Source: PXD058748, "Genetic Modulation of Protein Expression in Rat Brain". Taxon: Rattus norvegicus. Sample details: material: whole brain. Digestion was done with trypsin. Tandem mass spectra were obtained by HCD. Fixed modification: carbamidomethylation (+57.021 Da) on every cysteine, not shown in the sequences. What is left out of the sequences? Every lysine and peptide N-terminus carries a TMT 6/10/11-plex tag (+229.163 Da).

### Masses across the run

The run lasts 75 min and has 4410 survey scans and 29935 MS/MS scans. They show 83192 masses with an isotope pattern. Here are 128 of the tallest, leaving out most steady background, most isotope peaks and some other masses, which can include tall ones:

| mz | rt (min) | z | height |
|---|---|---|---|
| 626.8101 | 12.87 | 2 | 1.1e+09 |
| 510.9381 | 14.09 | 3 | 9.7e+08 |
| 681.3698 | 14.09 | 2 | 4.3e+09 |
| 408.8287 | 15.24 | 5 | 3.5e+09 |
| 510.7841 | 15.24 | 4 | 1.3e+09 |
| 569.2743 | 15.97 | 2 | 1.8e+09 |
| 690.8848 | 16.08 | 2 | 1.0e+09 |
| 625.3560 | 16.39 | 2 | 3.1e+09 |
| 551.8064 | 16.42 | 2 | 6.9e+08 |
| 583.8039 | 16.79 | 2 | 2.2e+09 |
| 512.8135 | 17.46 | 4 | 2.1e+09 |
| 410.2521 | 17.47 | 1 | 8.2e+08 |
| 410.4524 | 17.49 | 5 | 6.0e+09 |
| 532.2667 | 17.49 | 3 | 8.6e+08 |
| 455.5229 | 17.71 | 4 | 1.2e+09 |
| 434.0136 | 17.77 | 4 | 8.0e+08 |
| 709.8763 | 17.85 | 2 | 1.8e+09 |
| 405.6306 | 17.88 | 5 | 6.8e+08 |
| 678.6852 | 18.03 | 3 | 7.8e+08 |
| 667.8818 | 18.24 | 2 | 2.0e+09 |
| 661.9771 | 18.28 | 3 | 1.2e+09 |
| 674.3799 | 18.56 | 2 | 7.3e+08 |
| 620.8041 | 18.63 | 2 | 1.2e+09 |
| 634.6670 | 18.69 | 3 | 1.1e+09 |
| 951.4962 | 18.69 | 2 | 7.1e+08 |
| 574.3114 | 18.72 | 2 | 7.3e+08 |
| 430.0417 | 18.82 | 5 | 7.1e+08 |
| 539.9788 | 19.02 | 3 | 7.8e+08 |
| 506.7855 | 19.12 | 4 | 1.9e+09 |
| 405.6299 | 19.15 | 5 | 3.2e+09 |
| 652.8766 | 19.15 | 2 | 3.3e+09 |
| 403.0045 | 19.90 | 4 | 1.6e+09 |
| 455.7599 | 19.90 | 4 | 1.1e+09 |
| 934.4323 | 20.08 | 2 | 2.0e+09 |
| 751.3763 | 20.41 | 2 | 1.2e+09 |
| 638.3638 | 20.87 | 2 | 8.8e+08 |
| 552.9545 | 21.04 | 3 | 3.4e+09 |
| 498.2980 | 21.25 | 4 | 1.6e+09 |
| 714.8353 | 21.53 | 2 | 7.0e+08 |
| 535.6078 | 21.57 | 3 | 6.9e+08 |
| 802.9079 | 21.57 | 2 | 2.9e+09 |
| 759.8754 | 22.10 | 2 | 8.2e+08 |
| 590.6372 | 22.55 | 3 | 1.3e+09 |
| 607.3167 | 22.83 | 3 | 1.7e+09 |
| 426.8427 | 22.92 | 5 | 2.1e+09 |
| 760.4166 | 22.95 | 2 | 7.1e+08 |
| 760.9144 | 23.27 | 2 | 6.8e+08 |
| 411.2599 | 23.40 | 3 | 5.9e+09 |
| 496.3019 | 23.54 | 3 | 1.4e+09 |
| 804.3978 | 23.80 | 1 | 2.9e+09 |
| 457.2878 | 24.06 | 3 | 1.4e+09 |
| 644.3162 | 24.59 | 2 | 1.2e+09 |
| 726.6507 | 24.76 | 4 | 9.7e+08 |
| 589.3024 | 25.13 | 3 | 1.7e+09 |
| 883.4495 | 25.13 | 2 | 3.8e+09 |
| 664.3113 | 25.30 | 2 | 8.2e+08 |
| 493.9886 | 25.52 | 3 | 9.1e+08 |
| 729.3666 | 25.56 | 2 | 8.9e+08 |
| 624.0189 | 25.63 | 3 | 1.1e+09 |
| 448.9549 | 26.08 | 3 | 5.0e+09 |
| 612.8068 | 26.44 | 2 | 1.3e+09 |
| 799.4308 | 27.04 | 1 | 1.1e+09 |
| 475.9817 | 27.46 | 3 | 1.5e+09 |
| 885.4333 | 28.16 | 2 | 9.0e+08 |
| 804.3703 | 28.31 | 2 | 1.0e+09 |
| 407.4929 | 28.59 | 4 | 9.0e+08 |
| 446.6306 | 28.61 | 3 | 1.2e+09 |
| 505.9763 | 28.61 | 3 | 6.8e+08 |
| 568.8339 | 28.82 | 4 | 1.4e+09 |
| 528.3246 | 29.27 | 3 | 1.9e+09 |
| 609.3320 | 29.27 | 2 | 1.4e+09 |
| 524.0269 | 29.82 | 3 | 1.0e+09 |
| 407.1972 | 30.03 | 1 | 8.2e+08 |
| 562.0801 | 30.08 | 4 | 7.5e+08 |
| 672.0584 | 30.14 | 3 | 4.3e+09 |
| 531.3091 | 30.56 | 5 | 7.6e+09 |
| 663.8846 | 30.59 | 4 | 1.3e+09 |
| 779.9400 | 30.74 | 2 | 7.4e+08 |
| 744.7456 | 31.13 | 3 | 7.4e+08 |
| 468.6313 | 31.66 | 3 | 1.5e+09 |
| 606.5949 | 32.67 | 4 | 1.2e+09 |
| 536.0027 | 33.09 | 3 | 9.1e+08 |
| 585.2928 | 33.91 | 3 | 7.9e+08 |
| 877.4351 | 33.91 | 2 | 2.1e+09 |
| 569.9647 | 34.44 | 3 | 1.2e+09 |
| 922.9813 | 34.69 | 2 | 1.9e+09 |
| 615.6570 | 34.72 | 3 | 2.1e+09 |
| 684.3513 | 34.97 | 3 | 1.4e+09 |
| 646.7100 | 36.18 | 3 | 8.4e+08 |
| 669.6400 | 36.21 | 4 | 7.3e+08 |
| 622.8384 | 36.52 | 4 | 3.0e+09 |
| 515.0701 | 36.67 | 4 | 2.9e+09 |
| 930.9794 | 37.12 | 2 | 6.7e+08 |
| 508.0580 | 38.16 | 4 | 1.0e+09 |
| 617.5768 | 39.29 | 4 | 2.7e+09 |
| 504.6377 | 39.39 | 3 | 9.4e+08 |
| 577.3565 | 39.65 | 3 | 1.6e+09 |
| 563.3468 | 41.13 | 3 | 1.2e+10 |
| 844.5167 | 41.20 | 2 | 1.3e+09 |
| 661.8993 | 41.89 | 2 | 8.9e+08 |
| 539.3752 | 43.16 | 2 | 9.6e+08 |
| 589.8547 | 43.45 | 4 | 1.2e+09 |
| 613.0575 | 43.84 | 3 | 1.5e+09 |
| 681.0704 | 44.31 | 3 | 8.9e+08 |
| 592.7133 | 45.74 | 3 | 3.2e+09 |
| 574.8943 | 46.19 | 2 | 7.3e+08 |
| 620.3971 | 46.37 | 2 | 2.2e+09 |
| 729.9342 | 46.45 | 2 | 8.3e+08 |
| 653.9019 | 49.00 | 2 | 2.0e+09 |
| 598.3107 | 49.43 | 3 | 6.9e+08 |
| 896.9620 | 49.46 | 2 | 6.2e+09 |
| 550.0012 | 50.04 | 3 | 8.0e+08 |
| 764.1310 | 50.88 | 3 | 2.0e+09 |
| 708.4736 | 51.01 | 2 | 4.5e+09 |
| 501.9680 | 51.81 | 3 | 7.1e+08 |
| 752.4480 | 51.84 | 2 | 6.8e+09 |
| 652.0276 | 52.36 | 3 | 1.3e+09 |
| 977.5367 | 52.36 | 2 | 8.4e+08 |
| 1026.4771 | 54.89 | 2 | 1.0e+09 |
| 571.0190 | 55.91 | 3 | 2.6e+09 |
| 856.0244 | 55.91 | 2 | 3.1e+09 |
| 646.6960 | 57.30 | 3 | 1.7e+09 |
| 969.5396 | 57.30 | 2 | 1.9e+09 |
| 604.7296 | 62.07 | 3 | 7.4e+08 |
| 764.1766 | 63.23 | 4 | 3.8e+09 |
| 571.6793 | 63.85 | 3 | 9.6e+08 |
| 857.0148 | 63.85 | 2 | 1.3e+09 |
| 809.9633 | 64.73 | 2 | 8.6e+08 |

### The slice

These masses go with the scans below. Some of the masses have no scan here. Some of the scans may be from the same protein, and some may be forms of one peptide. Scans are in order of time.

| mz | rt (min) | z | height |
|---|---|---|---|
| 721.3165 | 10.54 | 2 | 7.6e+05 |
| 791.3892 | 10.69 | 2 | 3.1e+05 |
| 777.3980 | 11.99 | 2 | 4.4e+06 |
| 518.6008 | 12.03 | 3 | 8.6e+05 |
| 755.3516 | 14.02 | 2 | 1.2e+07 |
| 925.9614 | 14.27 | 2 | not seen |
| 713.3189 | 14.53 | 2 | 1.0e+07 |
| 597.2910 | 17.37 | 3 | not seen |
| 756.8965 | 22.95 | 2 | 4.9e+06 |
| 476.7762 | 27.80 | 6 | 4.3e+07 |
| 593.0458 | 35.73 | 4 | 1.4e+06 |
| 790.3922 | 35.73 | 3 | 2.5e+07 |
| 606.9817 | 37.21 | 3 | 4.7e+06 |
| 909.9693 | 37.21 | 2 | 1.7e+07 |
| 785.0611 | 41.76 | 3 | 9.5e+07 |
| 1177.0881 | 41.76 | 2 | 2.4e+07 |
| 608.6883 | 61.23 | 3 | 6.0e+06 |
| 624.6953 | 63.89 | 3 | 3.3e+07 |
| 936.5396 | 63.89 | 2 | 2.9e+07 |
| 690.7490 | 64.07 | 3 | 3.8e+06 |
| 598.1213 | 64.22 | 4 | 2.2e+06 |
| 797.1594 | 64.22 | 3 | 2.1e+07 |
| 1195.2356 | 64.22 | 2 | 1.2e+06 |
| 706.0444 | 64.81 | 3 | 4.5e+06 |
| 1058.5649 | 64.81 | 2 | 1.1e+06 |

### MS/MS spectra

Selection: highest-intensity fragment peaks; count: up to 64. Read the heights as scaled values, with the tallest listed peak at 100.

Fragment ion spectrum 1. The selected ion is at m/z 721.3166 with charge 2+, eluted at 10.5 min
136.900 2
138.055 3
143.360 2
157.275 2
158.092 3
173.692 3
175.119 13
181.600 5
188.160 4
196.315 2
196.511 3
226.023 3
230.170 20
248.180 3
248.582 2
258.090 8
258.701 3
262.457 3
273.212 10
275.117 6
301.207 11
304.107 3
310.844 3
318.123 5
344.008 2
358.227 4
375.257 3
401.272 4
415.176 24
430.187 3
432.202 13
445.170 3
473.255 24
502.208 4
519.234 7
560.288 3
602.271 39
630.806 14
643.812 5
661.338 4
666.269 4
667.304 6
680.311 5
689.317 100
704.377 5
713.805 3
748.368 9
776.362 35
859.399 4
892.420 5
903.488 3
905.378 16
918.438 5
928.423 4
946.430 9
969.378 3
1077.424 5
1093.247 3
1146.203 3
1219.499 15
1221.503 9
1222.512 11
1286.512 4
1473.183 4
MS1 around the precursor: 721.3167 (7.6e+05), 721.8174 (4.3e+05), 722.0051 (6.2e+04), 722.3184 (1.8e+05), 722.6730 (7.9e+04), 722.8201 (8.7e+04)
Fragment assignments: y1 +R at 175.119; y3 +PC at 432.202; y4 +S at 519.234; y5 +M(ox) at 666.269; y8 +STD at 969.378; b1 +A at 301.207; b2 +G at 358.227; b3 +D at 473.255; b4 +S at 560.288; b5 +T at 661.338; b6 +D at 776.362; y1-NH3 at 158.092; y2-NH3 at 318.123; y3-NH3 at 415.176; y4-NH3 at 502.208; y5-CH4SO at 602.271; y10-CH4SO at 1077.424; b7-CH4SO at 859.399; b7-H2O at 905.378; b8-CH4SO at 946.430; a1 at 273.212; a6 at 748.368; parent-CH4SO 2+ at 689.317; whole tag at 230.170
Leading candidate: AGDSTDM(ox)SPCR, 0.99
Protein: Ras-specific guanine nucleotide-releasing factor 2 (Rasgrf2, Q99JE4)

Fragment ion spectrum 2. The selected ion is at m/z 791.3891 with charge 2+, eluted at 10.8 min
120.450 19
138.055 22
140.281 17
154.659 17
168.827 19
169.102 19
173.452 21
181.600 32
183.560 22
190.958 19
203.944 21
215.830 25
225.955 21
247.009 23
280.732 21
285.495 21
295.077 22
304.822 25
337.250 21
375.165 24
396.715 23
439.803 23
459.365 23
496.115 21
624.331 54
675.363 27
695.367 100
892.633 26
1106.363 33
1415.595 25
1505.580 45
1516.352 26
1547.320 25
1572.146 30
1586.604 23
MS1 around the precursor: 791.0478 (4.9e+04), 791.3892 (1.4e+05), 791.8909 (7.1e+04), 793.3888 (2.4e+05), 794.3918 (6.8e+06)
Fragment assignments: b3 +EHQ at 624.331; b4 +A at 695.367
Leading candidate: EHQAPPQPSSSTS, 0.55
Protein: ATP-dependent RNA helicase (Ddx24, A0A8I6AFW4), if the peptide is right

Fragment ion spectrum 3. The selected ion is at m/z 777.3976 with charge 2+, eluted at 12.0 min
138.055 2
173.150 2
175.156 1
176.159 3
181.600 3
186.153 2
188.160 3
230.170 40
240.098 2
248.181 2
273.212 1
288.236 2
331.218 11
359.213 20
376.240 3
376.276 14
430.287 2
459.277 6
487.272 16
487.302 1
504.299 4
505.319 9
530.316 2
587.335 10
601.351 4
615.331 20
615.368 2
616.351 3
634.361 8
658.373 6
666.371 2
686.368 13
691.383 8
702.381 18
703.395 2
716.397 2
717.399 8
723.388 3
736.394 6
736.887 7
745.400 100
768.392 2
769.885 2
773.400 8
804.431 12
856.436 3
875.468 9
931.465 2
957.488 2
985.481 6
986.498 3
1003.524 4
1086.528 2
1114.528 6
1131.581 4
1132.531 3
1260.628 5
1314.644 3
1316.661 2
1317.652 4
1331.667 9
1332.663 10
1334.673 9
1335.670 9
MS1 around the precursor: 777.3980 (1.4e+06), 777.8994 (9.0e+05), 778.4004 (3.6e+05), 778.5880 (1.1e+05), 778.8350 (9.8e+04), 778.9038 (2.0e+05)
Fragment assignments: y1 +K at 376.276; y2 +E at 505.319; y3 +E at 634.361; b1 +E at 359.213; b2 +Q at 487.272; b3 +Q at 615.331; b4 +A at 686.368; b5 +S at 773.400; y3-H2O at 616.351; y4-CH4SO at 717.399; y5-CH4SO at 804.431; y6-CH4SO at 875.468; y7-CH4SO at 1003.524; y8-CH4SO at 1131.581; b6-CH4SO at 856.436; b7-CH4SO at 985.481; b8-CH4SO at 1114.528; a1 at 331.218; a2 at 459.277; a3 at 587.335; a4 at 658.373; a5 at 745.400; parent-H2O 2+ at 768.392; whole tag at 230.170
Leading candidate: EQQASM(ox)EEK, 0.99
Protein: Nucleoprotein TPR (Tpr, F1MA98)

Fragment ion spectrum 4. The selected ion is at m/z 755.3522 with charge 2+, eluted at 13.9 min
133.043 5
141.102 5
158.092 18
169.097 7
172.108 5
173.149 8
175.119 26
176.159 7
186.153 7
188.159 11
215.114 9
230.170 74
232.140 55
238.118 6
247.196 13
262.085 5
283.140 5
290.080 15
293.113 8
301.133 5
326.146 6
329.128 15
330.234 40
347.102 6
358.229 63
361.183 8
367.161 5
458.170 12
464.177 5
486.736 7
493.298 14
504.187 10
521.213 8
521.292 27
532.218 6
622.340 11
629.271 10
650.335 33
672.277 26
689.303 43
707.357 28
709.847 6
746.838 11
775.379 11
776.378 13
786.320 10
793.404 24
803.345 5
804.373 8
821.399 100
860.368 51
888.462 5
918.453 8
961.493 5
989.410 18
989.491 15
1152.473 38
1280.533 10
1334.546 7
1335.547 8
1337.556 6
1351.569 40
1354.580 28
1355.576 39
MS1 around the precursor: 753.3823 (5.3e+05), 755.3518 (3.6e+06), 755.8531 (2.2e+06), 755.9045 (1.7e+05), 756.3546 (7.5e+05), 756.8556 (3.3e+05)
Fragment assignments: y1 +R at 175.119; y2 +G at 232.140; y3 +E at 361.183; y4 +C at 521.213; y6 +PA at 689.303; y7 +N at 803.345; y8 +G at 860.368; y9 +E at 989.410; y10 +Y at 1152.473; b1 +Q at 358.229; b2 +Y at 521.292; b3 +E at 650.335; b4 +G at 707.357; b5 +N at 821.399; b6 +P at 918.453; b7 +A at 989.491; y1-NH3 at 158.092; y2-NH3 at 215.114; y4-NH3 at 504.187; y6-NH3 at 672.277; y7-NH3 at 786.320; b5-NH3 at 804.373; a1 at 330.234; a2 at 493.298; a3 at 622.340; a5 at 793.404; a7 at 961.493; parent-NH3 2+ at 746.838; internal PA-CO at 141.102; internal PA at 169.097; internal CE-CO at 262.085; internal NPA at 283.140; internal CE at 290.080; internal YE at 293.113; internal PAC at 329.128; internal CEG at 347.102; internal PACE at 458.170; internal YEGN at 464.177; C(cam) immonium at 133.043; whole tag at 230.170
Leading candidate: QYEGNPACEGR, 0.99
Protein: Ras-specific guanine nucleotide-releasing factor 2 (Rasgrf2, Q99JE4)

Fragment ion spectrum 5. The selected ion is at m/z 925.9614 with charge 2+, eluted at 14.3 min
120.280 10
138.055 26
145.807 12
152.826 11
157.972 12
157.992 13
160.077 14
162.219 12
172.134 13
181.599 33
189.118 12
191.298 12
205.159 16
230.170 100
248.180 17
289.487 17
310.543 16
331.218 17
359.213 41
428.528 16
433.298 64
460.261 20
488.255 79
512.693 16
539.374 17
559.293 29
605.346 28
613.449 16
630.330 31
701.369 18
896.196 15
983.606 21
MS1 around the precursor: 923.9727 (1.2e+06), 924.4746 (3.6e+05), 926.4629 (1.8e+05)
Fragment assignments: y2 +GK at 433.298; y4 +GD at 605.346; b1 +E at 359.213; b2 +E at 488.255; b3 +A at 559.293; b4 +A at 630.330; b5 +A at 701.369; a1 at 331.218; a2 at 460.261; whole tag at 230.170
Leading candidate: EEAAAGSGSAGEGDGK, 0.90
Protein: 26S proteasome non-ATPase regulatory subunit 3 (Psmd3, A6HIT6)

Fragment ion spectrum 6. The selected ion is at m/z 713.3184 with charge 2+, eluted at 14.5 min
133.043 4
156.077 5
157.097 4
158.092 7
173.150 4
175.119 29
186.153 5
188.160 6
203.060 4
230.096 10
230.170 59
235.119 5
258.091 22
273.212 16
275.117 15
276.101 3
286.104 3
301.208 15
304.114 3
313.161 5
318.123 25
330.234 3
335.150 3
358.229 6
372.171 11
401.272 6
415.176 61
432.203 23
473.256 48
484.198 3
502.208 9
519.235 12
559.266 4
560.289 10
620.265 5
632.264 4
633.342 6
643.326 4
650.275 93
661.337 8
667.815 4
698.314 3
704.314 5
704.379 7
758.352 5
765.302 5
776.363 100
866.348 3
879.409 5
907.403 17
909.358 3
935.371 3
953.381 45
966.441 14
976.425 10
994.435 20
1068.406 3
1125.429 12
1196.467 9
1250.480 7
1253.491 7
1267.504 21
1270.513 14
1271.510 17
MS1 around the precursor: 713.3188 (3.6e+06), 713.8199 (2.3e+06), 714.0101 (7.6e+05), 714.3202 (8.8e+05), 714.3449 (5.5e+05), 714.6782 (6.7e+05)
Relative to scan 1, this peptide measures about 16.00 Da lighter. Shared peaks include scan 1's b2, b3, b4, b5, b6, y1, y3 and y4. Shifted by that mass: that scan's y5 to 650.275, y8 to 953.381.
Fragment assignments: y1 +R at 175.119; y2 +C at 335.150; y3 +P at 432.203; y4 +S at 519.235; y5 +M at 650.275; y6 +D at 765.302; y7 +T at 866.348; y8 +S at 953.381; y9 +D at 1068.406; y10 +G at 1125.429; b1 +A at 301.208; b2 +G at 358.229; b3 +D at 473.256; b4 +S at 560.289; b5 +T at 661.337; b6 +D at 776.363; b7 +M at 907.403; b8 +S at 994.435; y1-NH3 at 158.092; y2-NH3 at 318.123; y3-NH3 at 415.176; y4-NH3 at 502.208; y5-H2O at 632.264; y8-H2O at 935.371; b5-H2O at 643.326; b6-H2O at 758.352; b8-H2O at 976.425; a1 at 273.212; a2 at 330.234; a5 at 633.342; a7 at 879.409; a8 at 966.441; parent-H2O 2+ at 704.314; internal PC-CO at 230.096; internal PC at 258.091; internal DST-H2O at 286.104; internal DST at 304.114; C(cam) immonium at 133.043; whole tag at 230.170
Leading candidate: AGDSTDMSPCR, 0.99
Protein: Ras-specific guanine nucleotide-releasing factor 2 (Rasgrf2, Q99JE4)

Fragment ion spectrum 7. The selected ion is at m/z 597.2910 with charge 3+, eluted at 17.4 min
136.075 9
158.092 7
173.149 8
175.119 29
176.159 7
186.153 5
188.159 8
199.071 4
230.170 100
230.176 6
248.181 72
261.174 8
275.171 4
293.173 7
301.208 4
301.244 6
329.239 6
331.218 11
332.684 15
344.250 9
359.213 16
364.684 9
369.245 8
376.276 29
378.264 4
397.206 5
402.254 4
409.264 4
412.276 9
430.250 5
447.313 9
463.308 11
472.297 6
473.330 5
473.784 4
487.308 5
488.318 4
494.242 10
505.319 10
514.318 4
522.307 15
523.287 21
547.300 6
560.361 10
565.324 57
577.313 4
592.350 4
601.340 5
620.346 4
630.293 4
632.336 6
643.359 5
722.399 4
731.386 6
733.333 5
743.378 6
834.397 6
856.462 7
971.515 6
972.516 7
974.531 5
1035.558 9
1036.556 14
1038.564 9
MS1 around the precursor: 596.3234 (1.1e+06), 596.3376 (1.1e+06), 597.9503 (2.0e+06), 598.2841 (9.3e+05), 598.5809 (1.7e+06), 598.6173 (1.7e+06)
Fragment assignments: y1 +R at 175.119; y5 at 632.336; y7 +SD at 834.397; b1 +V at 329.239; b4 2+ +M(ox)HD at 364.684; b9 2+ at 630.293; y1-NH3 at 158.092; b2-CH4SO at 412.276; a1 at 301.244; whole tag at 230.170
Leading candidate: VM(ox)HDEVSDTENIR, 0.90
Protein: Ras-specific guanine nucleotide-releasing factor 2 (Rasgrf2, Q99JE4)

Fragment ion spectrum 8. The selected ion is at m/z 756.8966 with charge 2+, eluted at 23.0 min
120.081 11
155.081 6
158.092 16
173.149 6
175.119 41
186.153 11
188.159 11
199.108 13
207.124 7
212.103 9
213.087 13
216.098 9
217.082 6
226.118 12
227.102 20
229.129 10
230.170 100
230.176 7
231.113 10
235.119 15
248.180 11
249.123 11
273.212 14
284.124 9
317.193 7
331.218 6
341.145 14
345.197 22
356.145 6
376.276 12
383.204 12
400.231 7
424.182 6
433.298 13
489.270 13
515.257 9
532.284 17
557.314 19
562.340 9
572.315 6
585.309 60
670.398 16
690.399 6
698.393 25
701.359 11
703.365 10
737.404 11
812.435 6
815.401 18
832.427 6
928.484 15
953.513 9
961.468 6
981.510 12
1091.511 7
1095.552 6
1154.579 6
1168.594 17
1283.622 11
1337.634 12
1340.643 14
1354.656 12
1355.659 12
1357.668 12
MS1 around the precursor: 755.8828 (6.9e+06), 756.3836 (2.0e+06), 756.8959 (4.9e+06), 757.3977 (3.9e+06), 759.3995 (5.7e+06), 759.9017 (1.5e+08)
Fragment assignments: y1 +R at 175.119; y3 +PQ at 400.231; y5 +TA at 572.315; y6 +E at 701.359; y11 at 1168.594; b1 +D at 345.197; b6 at 812.435; y1-NH3 at 158.092; y3-NH3 at 383.204; b9-H2O at 1095.552; whole tag at 230.170
Leading candidate: DPLAADETAPQR, 0.90
Protein: Protein LTV1 homolog (Ltv1, Q68FR7)

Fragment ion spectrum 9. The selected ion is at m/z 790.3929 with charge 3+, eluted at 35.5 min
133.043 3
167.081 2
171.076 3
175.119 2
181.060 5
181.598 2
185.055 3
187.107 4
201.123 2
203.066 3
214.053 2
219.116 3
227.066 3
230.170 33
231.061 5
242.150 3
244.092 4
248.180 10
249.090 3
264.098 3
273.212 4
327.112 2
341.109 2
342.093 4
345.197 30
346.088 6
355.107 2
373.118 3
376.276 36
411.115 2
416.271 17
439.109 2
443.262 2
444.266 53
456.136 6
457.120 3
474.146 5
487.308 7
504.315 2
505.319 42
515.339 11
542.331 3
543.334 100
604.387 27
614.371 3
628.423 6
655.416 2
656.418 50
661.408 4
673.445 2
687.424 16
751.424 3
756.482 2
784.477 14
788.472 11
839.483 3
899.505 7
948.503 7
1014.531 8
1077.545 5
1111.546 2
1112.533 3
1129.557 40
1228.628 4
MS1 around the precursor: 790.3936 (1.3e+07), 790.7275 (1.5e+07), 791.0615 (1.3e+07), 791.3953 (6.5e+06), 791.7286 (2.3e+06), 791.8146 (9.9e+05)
Fragment assignments: y1 +K at 376.276; y2 +E at 505.319; y3 +V at 604.387; y4 +M(ox) at 751.424; b1 +D at 345.197; b2 +V at 444.266; b3 +V at 543.334; b4 +I at 656.418; b5 +Q at 784.477; b6 +D at 899.505; b7 +D at 1014.531; b8 +D at 1129.557; b9 +V at 1228.628; y2-H2O at 487.308; y4-CH4SO at 687.424; y5-CH4SO at 788.472; y6-CH4SO at 948.503; y7-CH4SO at 1077.545; b8-H2O at 1111.546; b8-NH3 at 1112.533; a2 at 416.271; a3 at 515.339; a4 at 628.423; a5 at 756.482; internal DD-CO at 203.066; internal DD at 231.061; internal IQ at 242.150; internal QD at 244.092; internal TM(ox) at 249.090; internal DDD at 346.088; internal QDDD at 474.146; C(cam) immonium at 133.043; whole tag at 230.170
Leading candidate: DVVIQDDDVECTM(ox)VEK, 0.99
Protein: Protein kinase C (Prkcb, A0ABK0M331) (or a close relative)

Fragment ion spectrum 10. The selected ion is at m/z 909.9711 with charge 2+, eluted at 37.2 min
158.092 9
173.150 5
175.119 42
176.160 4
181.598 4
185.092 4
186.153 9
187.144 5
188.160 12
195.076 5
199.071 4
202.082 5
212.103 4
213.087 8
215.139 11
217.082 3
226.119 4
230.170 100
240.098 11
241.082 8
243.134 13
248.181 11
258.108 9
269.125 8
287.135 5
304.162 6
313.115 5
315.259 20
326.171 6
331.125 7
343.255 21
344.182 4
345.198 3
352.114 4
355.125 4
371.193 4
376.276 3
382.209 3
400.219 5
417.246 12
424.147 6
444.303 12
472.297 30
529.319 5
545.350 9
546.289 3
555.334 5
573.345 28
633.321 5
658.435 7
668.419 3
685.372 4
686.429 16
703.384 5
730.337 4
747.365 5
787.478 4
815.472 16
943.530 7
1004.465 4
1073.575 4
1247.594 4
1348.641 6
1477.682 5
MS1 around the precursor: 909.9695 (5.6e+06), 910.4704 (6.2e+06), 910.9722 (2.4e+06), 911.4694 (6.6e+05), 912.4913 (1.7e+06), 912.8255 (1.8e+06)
Fragment assignments: y1 +R at 175.119; y2 +E at 304.162; y3 +L at 417.246; y4 +E at 546.289; y5 +S at 633.321; y6 +N at 747.365; y8 +QE at 1004.465; b1 +L at 343.255; b2 +E at 472.297; b3 +T at 573.345; b4 +L at 686.429; b5 +E at 815.472; b6 +Q at 943.530; y1-NH3 at 158.092; y2-NH3 at 287.135; y3-NH3 at 400.219; y6-NH3 at 730.337; b3-H2O at 555.334; b4-H2O at 668.419; a1 at 315.259; a2 at 444.303; a3 at 545.350; a4 at 658.435; a5 at 787.478; internal TL-CO at 187.144; internal SE-H2O at 199.071; internal NS at 202.082; internal TL at 215.139; internal SE at 217.082; internal EQ-H2O at 240.098; internal LE at 243.134; internal EQ at 258.108; internal ENS-H2O at 313.115; internal ETL-H2O at 326.171; internal ENS at 331.125; internal ETL at 344.182; internal LEQ at 371.193; whole tag at 230.170
Leading candidate: LETLEQENSELER, 0.99
Protein: Coiled coil domain containing 88A (Ccdc88a, A0ABK0LW68)

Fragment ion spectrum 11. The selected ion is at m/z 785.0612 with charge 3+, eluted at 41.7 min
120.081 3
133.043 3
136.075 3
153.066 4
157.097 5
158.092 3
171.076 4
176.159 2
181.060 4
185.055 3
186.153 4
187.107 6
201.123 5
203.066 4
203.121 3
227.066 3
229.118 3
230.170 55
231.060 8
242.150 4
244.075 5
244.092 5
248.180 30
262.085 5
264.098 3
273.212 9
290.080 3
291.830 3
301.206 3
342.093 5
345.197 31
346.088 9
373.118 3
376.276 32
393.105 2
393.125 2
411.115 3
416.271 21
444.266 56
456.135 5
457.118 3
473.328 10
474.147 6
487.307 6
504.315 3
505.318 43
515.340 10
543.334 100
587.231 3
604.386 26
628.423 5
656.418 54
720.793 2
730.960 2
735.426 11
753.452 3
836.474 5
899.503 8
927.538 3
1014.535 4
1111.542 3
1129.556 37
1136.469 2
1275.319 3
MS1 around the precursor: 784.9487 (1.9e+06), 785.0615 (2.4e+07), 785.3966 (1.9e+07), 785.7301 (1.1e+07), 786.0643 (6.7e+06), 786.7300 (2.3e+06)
Against scan 9, this peptide measures about 16.00 Da lighter. The peaks in common include scan 9's b3, b4, b6, b7, b8, y1, y2 and y3. Moved by the same mass: that scan's y4 to 735.426.
Fragment assignments: y1 +K at 376.276; y2 +E at 505.318; y3 +V at 604.386; y4 +M at 735.426; y5 +T at 836.474; b1 +D at 345.197; b2 +V at 444.266; b3 +V at 543.334; b4 +I at 656.418; b6 +QD at 899.503; b7 +D at 1014.535; b8 +D at 1129.556; y2-H2O at 487.307; b8-H2O at 1111.542; a2 at 416.271; a3 at 515.340; a4 at 628.423; internal VE-CO at 201.123; internal DD-CO at 203.066; internal VE at 229.118; internal DD at 231.060; internal IQ at 242.150; internal CT-H2O at 244.075; internal QD at 244.092; internal CT at 262.085; internal EC at 290.080; internal DDD at 346.088; internal CTM at 393.125; internal QDDD at 474.147; C(cam) immonium at 133.043; whole tag at 230.170
Leading candidate: DVVIQDDDVECTMVEK, 0.99
Protein: Protein kinase C (Prkcb, A0ABK0M331) (or a close relative)

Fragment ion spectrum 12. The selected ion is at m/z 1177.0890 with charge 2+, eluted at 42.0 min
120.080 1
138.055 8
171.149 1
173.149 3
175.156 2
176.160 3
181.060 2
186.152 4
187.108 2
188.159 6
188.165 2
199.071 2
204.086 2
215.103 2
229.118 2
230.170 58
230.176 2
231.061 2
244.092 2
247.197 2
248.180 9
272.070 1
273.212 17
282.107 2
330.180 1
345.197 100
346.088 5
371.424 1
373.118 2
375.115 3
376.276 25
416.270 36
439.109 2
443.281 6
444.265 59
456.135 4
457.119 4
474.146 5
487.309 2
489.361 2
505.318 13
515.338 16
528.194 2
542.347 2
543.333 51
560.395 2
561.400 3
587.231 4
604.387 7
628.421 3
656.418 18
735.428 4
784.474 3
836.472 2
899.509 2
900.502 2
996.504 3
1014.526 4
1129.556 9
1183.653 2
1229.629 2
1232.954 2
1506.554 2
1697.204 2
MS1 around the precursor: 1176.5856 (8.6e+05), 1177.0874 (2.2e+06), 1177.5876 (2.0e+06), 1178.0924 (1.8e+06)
Same neutral mass as scan 11, at another charge and at about the same time. Recurring here: that scan's b6, b7, b8, y1, y2, y3, y4 and y5.
Fragment assignments: y1 +K at 376.276; y2 +E at 505.318; y3 +V at 604.387; y4 +M at 735.428; y5 +T at 836.472; y6 +C at 996.504; b1 +D at 345.197; b2 +V at 444.265; b3 +V at 543.333; b4 +I at 656.418; b5 +Q at 784.474; b6 +D at 899.509; b7 +D at 1014.526; b8 +D at 1129.556; y2-H2O at 487.309; a2 at 416.270; a3 at 515.338; a4 at 628.421; internal DV-CO at 187.108; internal DV at 215.103; internal VE at 229.118; internal DD at 231.061; internal QD at 244.092; internal DDD at 346.088; internal QDDD at 474.146; whole tag at 230.170
Leading candidate: DVVIQDDDVECTMVEK, 0.99
Protein: Protein kinase C (Prkcb, A0ABK0M331) (or a close relative)

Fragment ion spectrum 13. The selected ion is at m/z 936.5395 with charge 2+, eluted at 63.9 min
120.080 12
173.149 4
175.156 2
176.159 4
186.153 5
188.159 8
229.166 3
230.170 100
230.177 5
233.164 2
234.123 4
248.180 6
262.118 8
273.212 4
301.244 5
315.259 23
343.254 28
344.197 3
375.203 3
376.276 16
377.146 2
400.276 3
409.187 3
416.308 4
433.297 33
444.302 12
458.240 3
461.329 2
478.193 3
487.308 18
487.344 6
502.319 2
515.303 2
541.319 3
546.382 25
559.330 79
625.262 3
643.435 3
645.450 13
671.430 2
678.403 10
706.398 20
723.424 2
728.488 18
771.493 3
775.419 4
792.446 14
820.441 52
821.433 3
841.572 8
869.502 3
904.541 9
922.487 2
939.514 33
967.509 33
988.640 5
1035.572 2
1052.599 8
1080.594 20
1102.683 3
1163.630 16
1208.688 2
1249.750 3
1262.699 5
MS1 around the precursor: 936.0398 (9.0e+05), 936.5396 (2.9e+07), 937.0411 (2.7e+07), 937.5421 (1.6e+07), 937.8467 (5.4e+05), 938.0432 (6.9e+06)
Fragment assignments: y1 +K at 376.276; y2 +G at 433.297; y3 +L at 546.382; y4 +V at 645.450; b1 +L at 343.254; b2 +T at 444.302; b3 +D at 559.330; b4 +F at 706.398; b5 +N at 820.441; b6 +F at 967.509; b7 +L at 1080.594; y5-CH4SO at 728.488; y6-CH4SO at 841.572; y7-CH4SO at 988.640; y8-CH4SO at 1102.683; y9-CH4SO at 1249.750; b3-H2O at 541.319; b8-CH4SO at 1163.630; b9-CH4SO at 1262.699; a1 at 315.259; a2 at 416.308; a4 at 678.403; a5 at 792.446; a6 at 939.514; a7 at 1052.599; parent-CH4SO 2+ at 904.541; internal FN-CO at 234.123; internal FN at 262.118; internal NFL at 375.203; internal DFN at 377.146; internal FNF at 409.187; internal TDFN at 478.193; F immonium at 120.080; whole tag at 230.170
Leading candidate: LTDFNFLM(ox)VLGK, 0.99
Protein: Protein kinase C (Prkcb, A0ABK0M331) (or a close relative)

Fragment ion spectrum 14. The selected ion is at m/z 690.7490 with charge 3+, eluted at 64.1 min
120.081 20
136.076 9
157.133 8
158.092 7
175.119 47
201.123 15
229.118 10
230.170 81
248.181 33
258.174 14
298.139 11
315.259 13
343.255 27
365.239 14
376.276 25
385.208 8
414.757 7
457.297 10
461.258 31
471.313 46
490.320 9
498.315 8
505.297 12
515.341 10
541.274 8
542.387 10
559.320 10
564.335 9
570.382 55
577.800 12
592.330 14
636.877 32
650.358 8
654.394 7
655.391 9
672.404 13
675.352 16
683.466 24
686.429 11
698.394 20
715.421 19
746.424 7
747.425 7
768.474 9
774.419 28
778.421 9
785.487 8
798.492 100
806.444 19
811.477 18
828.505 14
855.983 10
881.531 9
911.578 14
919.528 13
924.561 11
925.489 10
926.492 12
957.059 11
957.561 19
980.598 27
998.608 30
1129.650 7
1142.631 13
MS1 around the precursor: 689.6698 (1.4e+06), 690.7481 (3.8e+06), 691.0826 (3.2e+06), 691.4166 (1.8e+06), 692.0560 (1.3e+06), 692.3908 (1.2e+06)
Fragment assignments: y1 +R at 175.119; y4 +AIR at 515.341; y4 2+ at 258.174; y6 +AE at 715.421; y7 +L at 828.505; y7 2+ at 414.757; y11 2+ at 636.877; b1 +I at 343.255; b2 +Q at 471.313; b3 +V at 570.382; b4 +I at 683.466; b5 +D at 798.492; b6 +I at 911.578; b7 +S at 998.608; b8 +M at 1129.650; y1-NH3 at 158.092; y4-NH3 at 498.315; y6-NH3 at 698.394; y7-NH3 at 811.477; y8-NH3 at 924.561; y10-NH3 at 1142.631; y15-NH3 2+ at 855.983; b7-H2O at 980.598; a1 at 315.259; a3 at 542.387; internal IS at 201.123; internal ID at 229.118; internal LAEA at 385.208; whole tag at 230.170
Leading candidate: IQVIDISMILAEAIRR, 0.99
Protein: Ribose-phosphate pyrophosphokinase 1 (Prps1, P60892) (or a close relative)

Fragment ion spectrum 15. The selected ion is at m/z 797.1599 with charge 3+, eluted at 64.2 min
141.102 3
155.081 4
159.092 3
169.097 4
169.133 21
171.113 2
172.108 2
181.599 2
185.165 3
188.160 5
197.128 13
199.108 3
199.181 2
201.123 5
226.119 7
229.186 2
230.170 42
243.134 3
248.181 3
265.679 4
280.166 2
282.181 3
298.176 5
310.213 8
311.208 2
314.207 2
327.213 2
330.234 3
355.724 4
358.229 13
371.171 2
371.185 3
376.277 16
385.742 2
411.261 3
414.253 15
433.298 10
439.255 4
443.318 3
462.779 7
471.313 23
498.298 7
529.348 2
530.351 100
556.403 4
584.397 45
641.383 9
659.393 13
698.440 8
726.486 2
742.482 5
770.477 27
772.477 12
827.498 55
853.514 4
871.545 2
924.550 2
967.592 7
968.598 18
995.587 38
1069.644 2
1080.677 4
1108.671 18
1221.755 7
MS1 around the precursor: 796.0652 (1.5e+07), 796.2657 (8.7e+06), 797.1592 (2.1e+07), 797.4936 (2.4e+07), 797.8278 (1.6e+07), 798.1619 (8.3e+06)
Fragment assignments: y1 +K at 376.277; y2 +G at 433.298; y3 +P at 530.351; y3 2+ at 265.679; y4 +E at 659.393; y5 +L at 772.477; y6 +V at 871.545; y7 +P at 968.598; y8 +T at 1069.644; b1 +Q at 358.229; b2 +L at 471.313; b3 +L at 584.397; b4 +W at 770.477; b5 +G at 827.498; b6 +P at 924.550; b7 +A at 995.587; b8 +L at 1108.671; b9 +L at 1221.755; y4-H2O at 641.383; a1 at 330.234; a2 at 443.318; a3 at 556.403; a4 at 742.482; a7 at 967.592; a8 at 1080.677; internal PA-CO at 141.102; internal GP at 155.081; internal PA at 169.097; internal PV-CO at 169.133; internal TP-CO at 171.113; internal PV at 197.128; internal TP at 199.108; internal VT at 201.123; internal GPA at 226.119; internal LE at 243.134; internal VTP-H2O at 280.166; internal PAL at 282.181; internal VTP at 298.176; internal PVL at 310.213; internal LVT at 314.207; internal LVTP at 411.261; internal PVLE at 439.255; W immonium at 159.092; whole tag at 230.170
Leading candidate: QLLWGPALLVTPVLEPGK, 0.99
Protein: Lysosomal alpha-glucosidase (Gaa, A6HL76)

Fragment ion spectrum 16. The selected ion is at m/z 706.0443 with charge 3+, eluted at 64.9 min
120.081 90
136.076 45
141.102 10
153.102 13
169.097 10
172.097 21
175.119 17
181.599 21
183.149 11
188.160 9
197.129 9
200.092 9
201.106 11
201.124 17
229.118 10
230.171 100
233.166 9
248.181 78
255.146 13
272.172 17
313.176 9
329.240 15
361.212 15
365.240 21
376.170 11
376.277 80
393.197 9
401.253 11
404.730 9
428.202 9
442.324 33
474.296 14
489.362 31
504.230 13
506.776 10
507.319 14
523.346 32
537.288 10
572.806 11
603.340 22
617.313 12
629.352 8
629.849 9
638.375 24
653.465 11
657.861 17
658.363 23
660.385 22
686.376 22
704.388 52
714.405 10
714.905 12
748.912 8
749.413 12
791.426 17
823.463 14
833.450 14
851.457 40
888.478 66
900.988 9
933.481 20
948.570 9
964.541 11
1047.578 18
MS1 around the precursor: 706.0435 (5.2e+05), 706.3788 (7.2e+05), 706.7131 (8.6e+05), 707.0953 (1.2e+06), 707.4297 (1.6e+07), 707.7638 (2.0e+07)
Fragment assignments: y1 +R at 175.119; y2 +P at 272.172; y5 +FQI at 660.385; y6 +M at 791.426; y7 +P at 888.478; b1 +M at 361.212; b2 +L at 474.296; b3 +E at 603.340; b4 +T at 704.388; b5 +F at 851.457; b6 +L at 964.541; y2-NH3 at 255.146; b4-H2O at 686.376; b5-H2O at 833.450; b7-H2O at 1047.578; a5 at 823.463; internal PMF at 376.170; internal PMFQ at 504.230; internal PMFQI at 617.313; F immonium at 120.081; Y immonium at 136.076; whole tag at 230.171
Leading candidate: MLETFLTYPMFQIPR, 0.99
Protein: Ras-specific guanine nucleotide-releasing factor 2 (Rasgrf2, Q99JE4)

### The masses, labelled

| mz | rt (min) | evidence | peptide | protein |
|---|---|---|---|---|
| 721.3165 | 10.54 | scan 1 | AGDSTDM(ox)SPCR | Rasgrf2 |
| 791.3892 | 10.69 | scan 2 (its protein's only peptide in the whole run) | EHQAPPQPSSSTS (uncertain) | Ddx24, if the peptide is right (rests on one peptide) |
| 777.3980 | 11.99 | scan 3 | EQQASM(ox)EEK | Tpr |
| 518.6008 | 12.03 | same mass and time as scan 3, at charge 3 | EQQASM(ox)EEK | Tpr |
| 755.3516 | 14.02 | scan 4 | QYEGNPACEGR | Rasgrf2 |
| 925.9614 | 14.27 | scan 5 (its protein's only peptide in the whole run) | EEAAAGSGSAGEGDGK | Psmd3 (rests on one peptide) |
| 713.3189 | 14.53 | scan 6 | AGDSTDMSPCR | Rasgrf2 |
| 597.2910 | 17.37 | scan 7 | VM(ox)HDEVSDTENIR | Rasgrf2 |
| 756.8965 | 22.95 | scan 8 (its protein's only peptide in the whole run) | DPLAADETAPQR | Ltv1 (rests on one peptide) |
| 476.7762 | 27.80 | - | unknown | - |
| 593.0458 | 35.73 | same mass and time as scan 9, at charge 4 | DVVIQDDDVECTM(ox)VEK | Prkcb (or a close relative) |
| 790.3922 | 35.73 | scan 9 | DVVIQDDDVECTM(ox)VEK | Prkcb (or a close relative) |
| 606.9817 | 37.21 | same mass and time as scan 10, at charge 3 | LETLEQENSELER | Ccdc88a |
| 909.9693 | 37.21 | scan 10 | LETLEQENSELER | Ccdc88a |
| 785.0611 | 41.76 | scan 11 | DVVIQDDDVECTMVEK | Prkcb (or a close relative) |
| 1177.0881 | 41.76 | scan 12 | DVVIQDDDVECTMVEK | Prkcb (or a close relative) |
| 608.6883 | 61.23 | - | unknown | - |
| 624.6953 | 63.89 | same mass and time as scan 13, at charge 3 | LTDFNFLM(ox)VLGK | Prkcb (or a close relative) |
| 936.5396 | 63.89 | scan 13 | LTDFNFLM(ox)VLGK | Prkcb (or a close relative) |
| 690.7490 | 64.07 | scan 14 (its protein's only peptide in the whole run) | IQVIDISMILAEAIRR | Prps1 (or a close relative) (rests on one peptide) |
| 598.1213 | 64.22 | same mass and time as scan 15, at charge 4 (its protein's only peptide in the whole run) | QLLWGPALLVTPVLEPGK | Gaa (rests on one peptide) |
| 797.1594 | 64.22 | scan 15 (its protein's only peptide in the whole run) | QLLWGPALLVTPVLEPGK | Gaa (rests on one peptide) |
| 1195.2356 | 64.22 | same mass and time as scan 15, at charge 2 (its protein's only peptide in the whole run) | QLLWGPALLVTPVLEPGK | Gaa (rests on one peptide) |
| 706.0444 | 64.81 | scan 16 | MLETFLTYPMFQIPR | Rasgrf2 |
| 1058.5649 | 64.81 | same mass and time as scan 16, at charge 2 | MLETFLTYPMFQIPR | Rasgrf2 |

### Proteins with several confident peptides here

- Scans 1, 4, 6, 7 and 16: 4 peptides of Ras-specific guanine nucleotide-releasing factor 2 (Rasgrf2, Q99JE4). These scans cover residues 365-390, 425-437 and 794-804 of its 1190 residues.
- Scans 9, 11, 12 and 13: 2 peptides of Protein kinase C (Prkcb, A0ABK0M331). These scans cover residues 366-377 and 403-418 of its 700 residues. Each could also come from a close relative.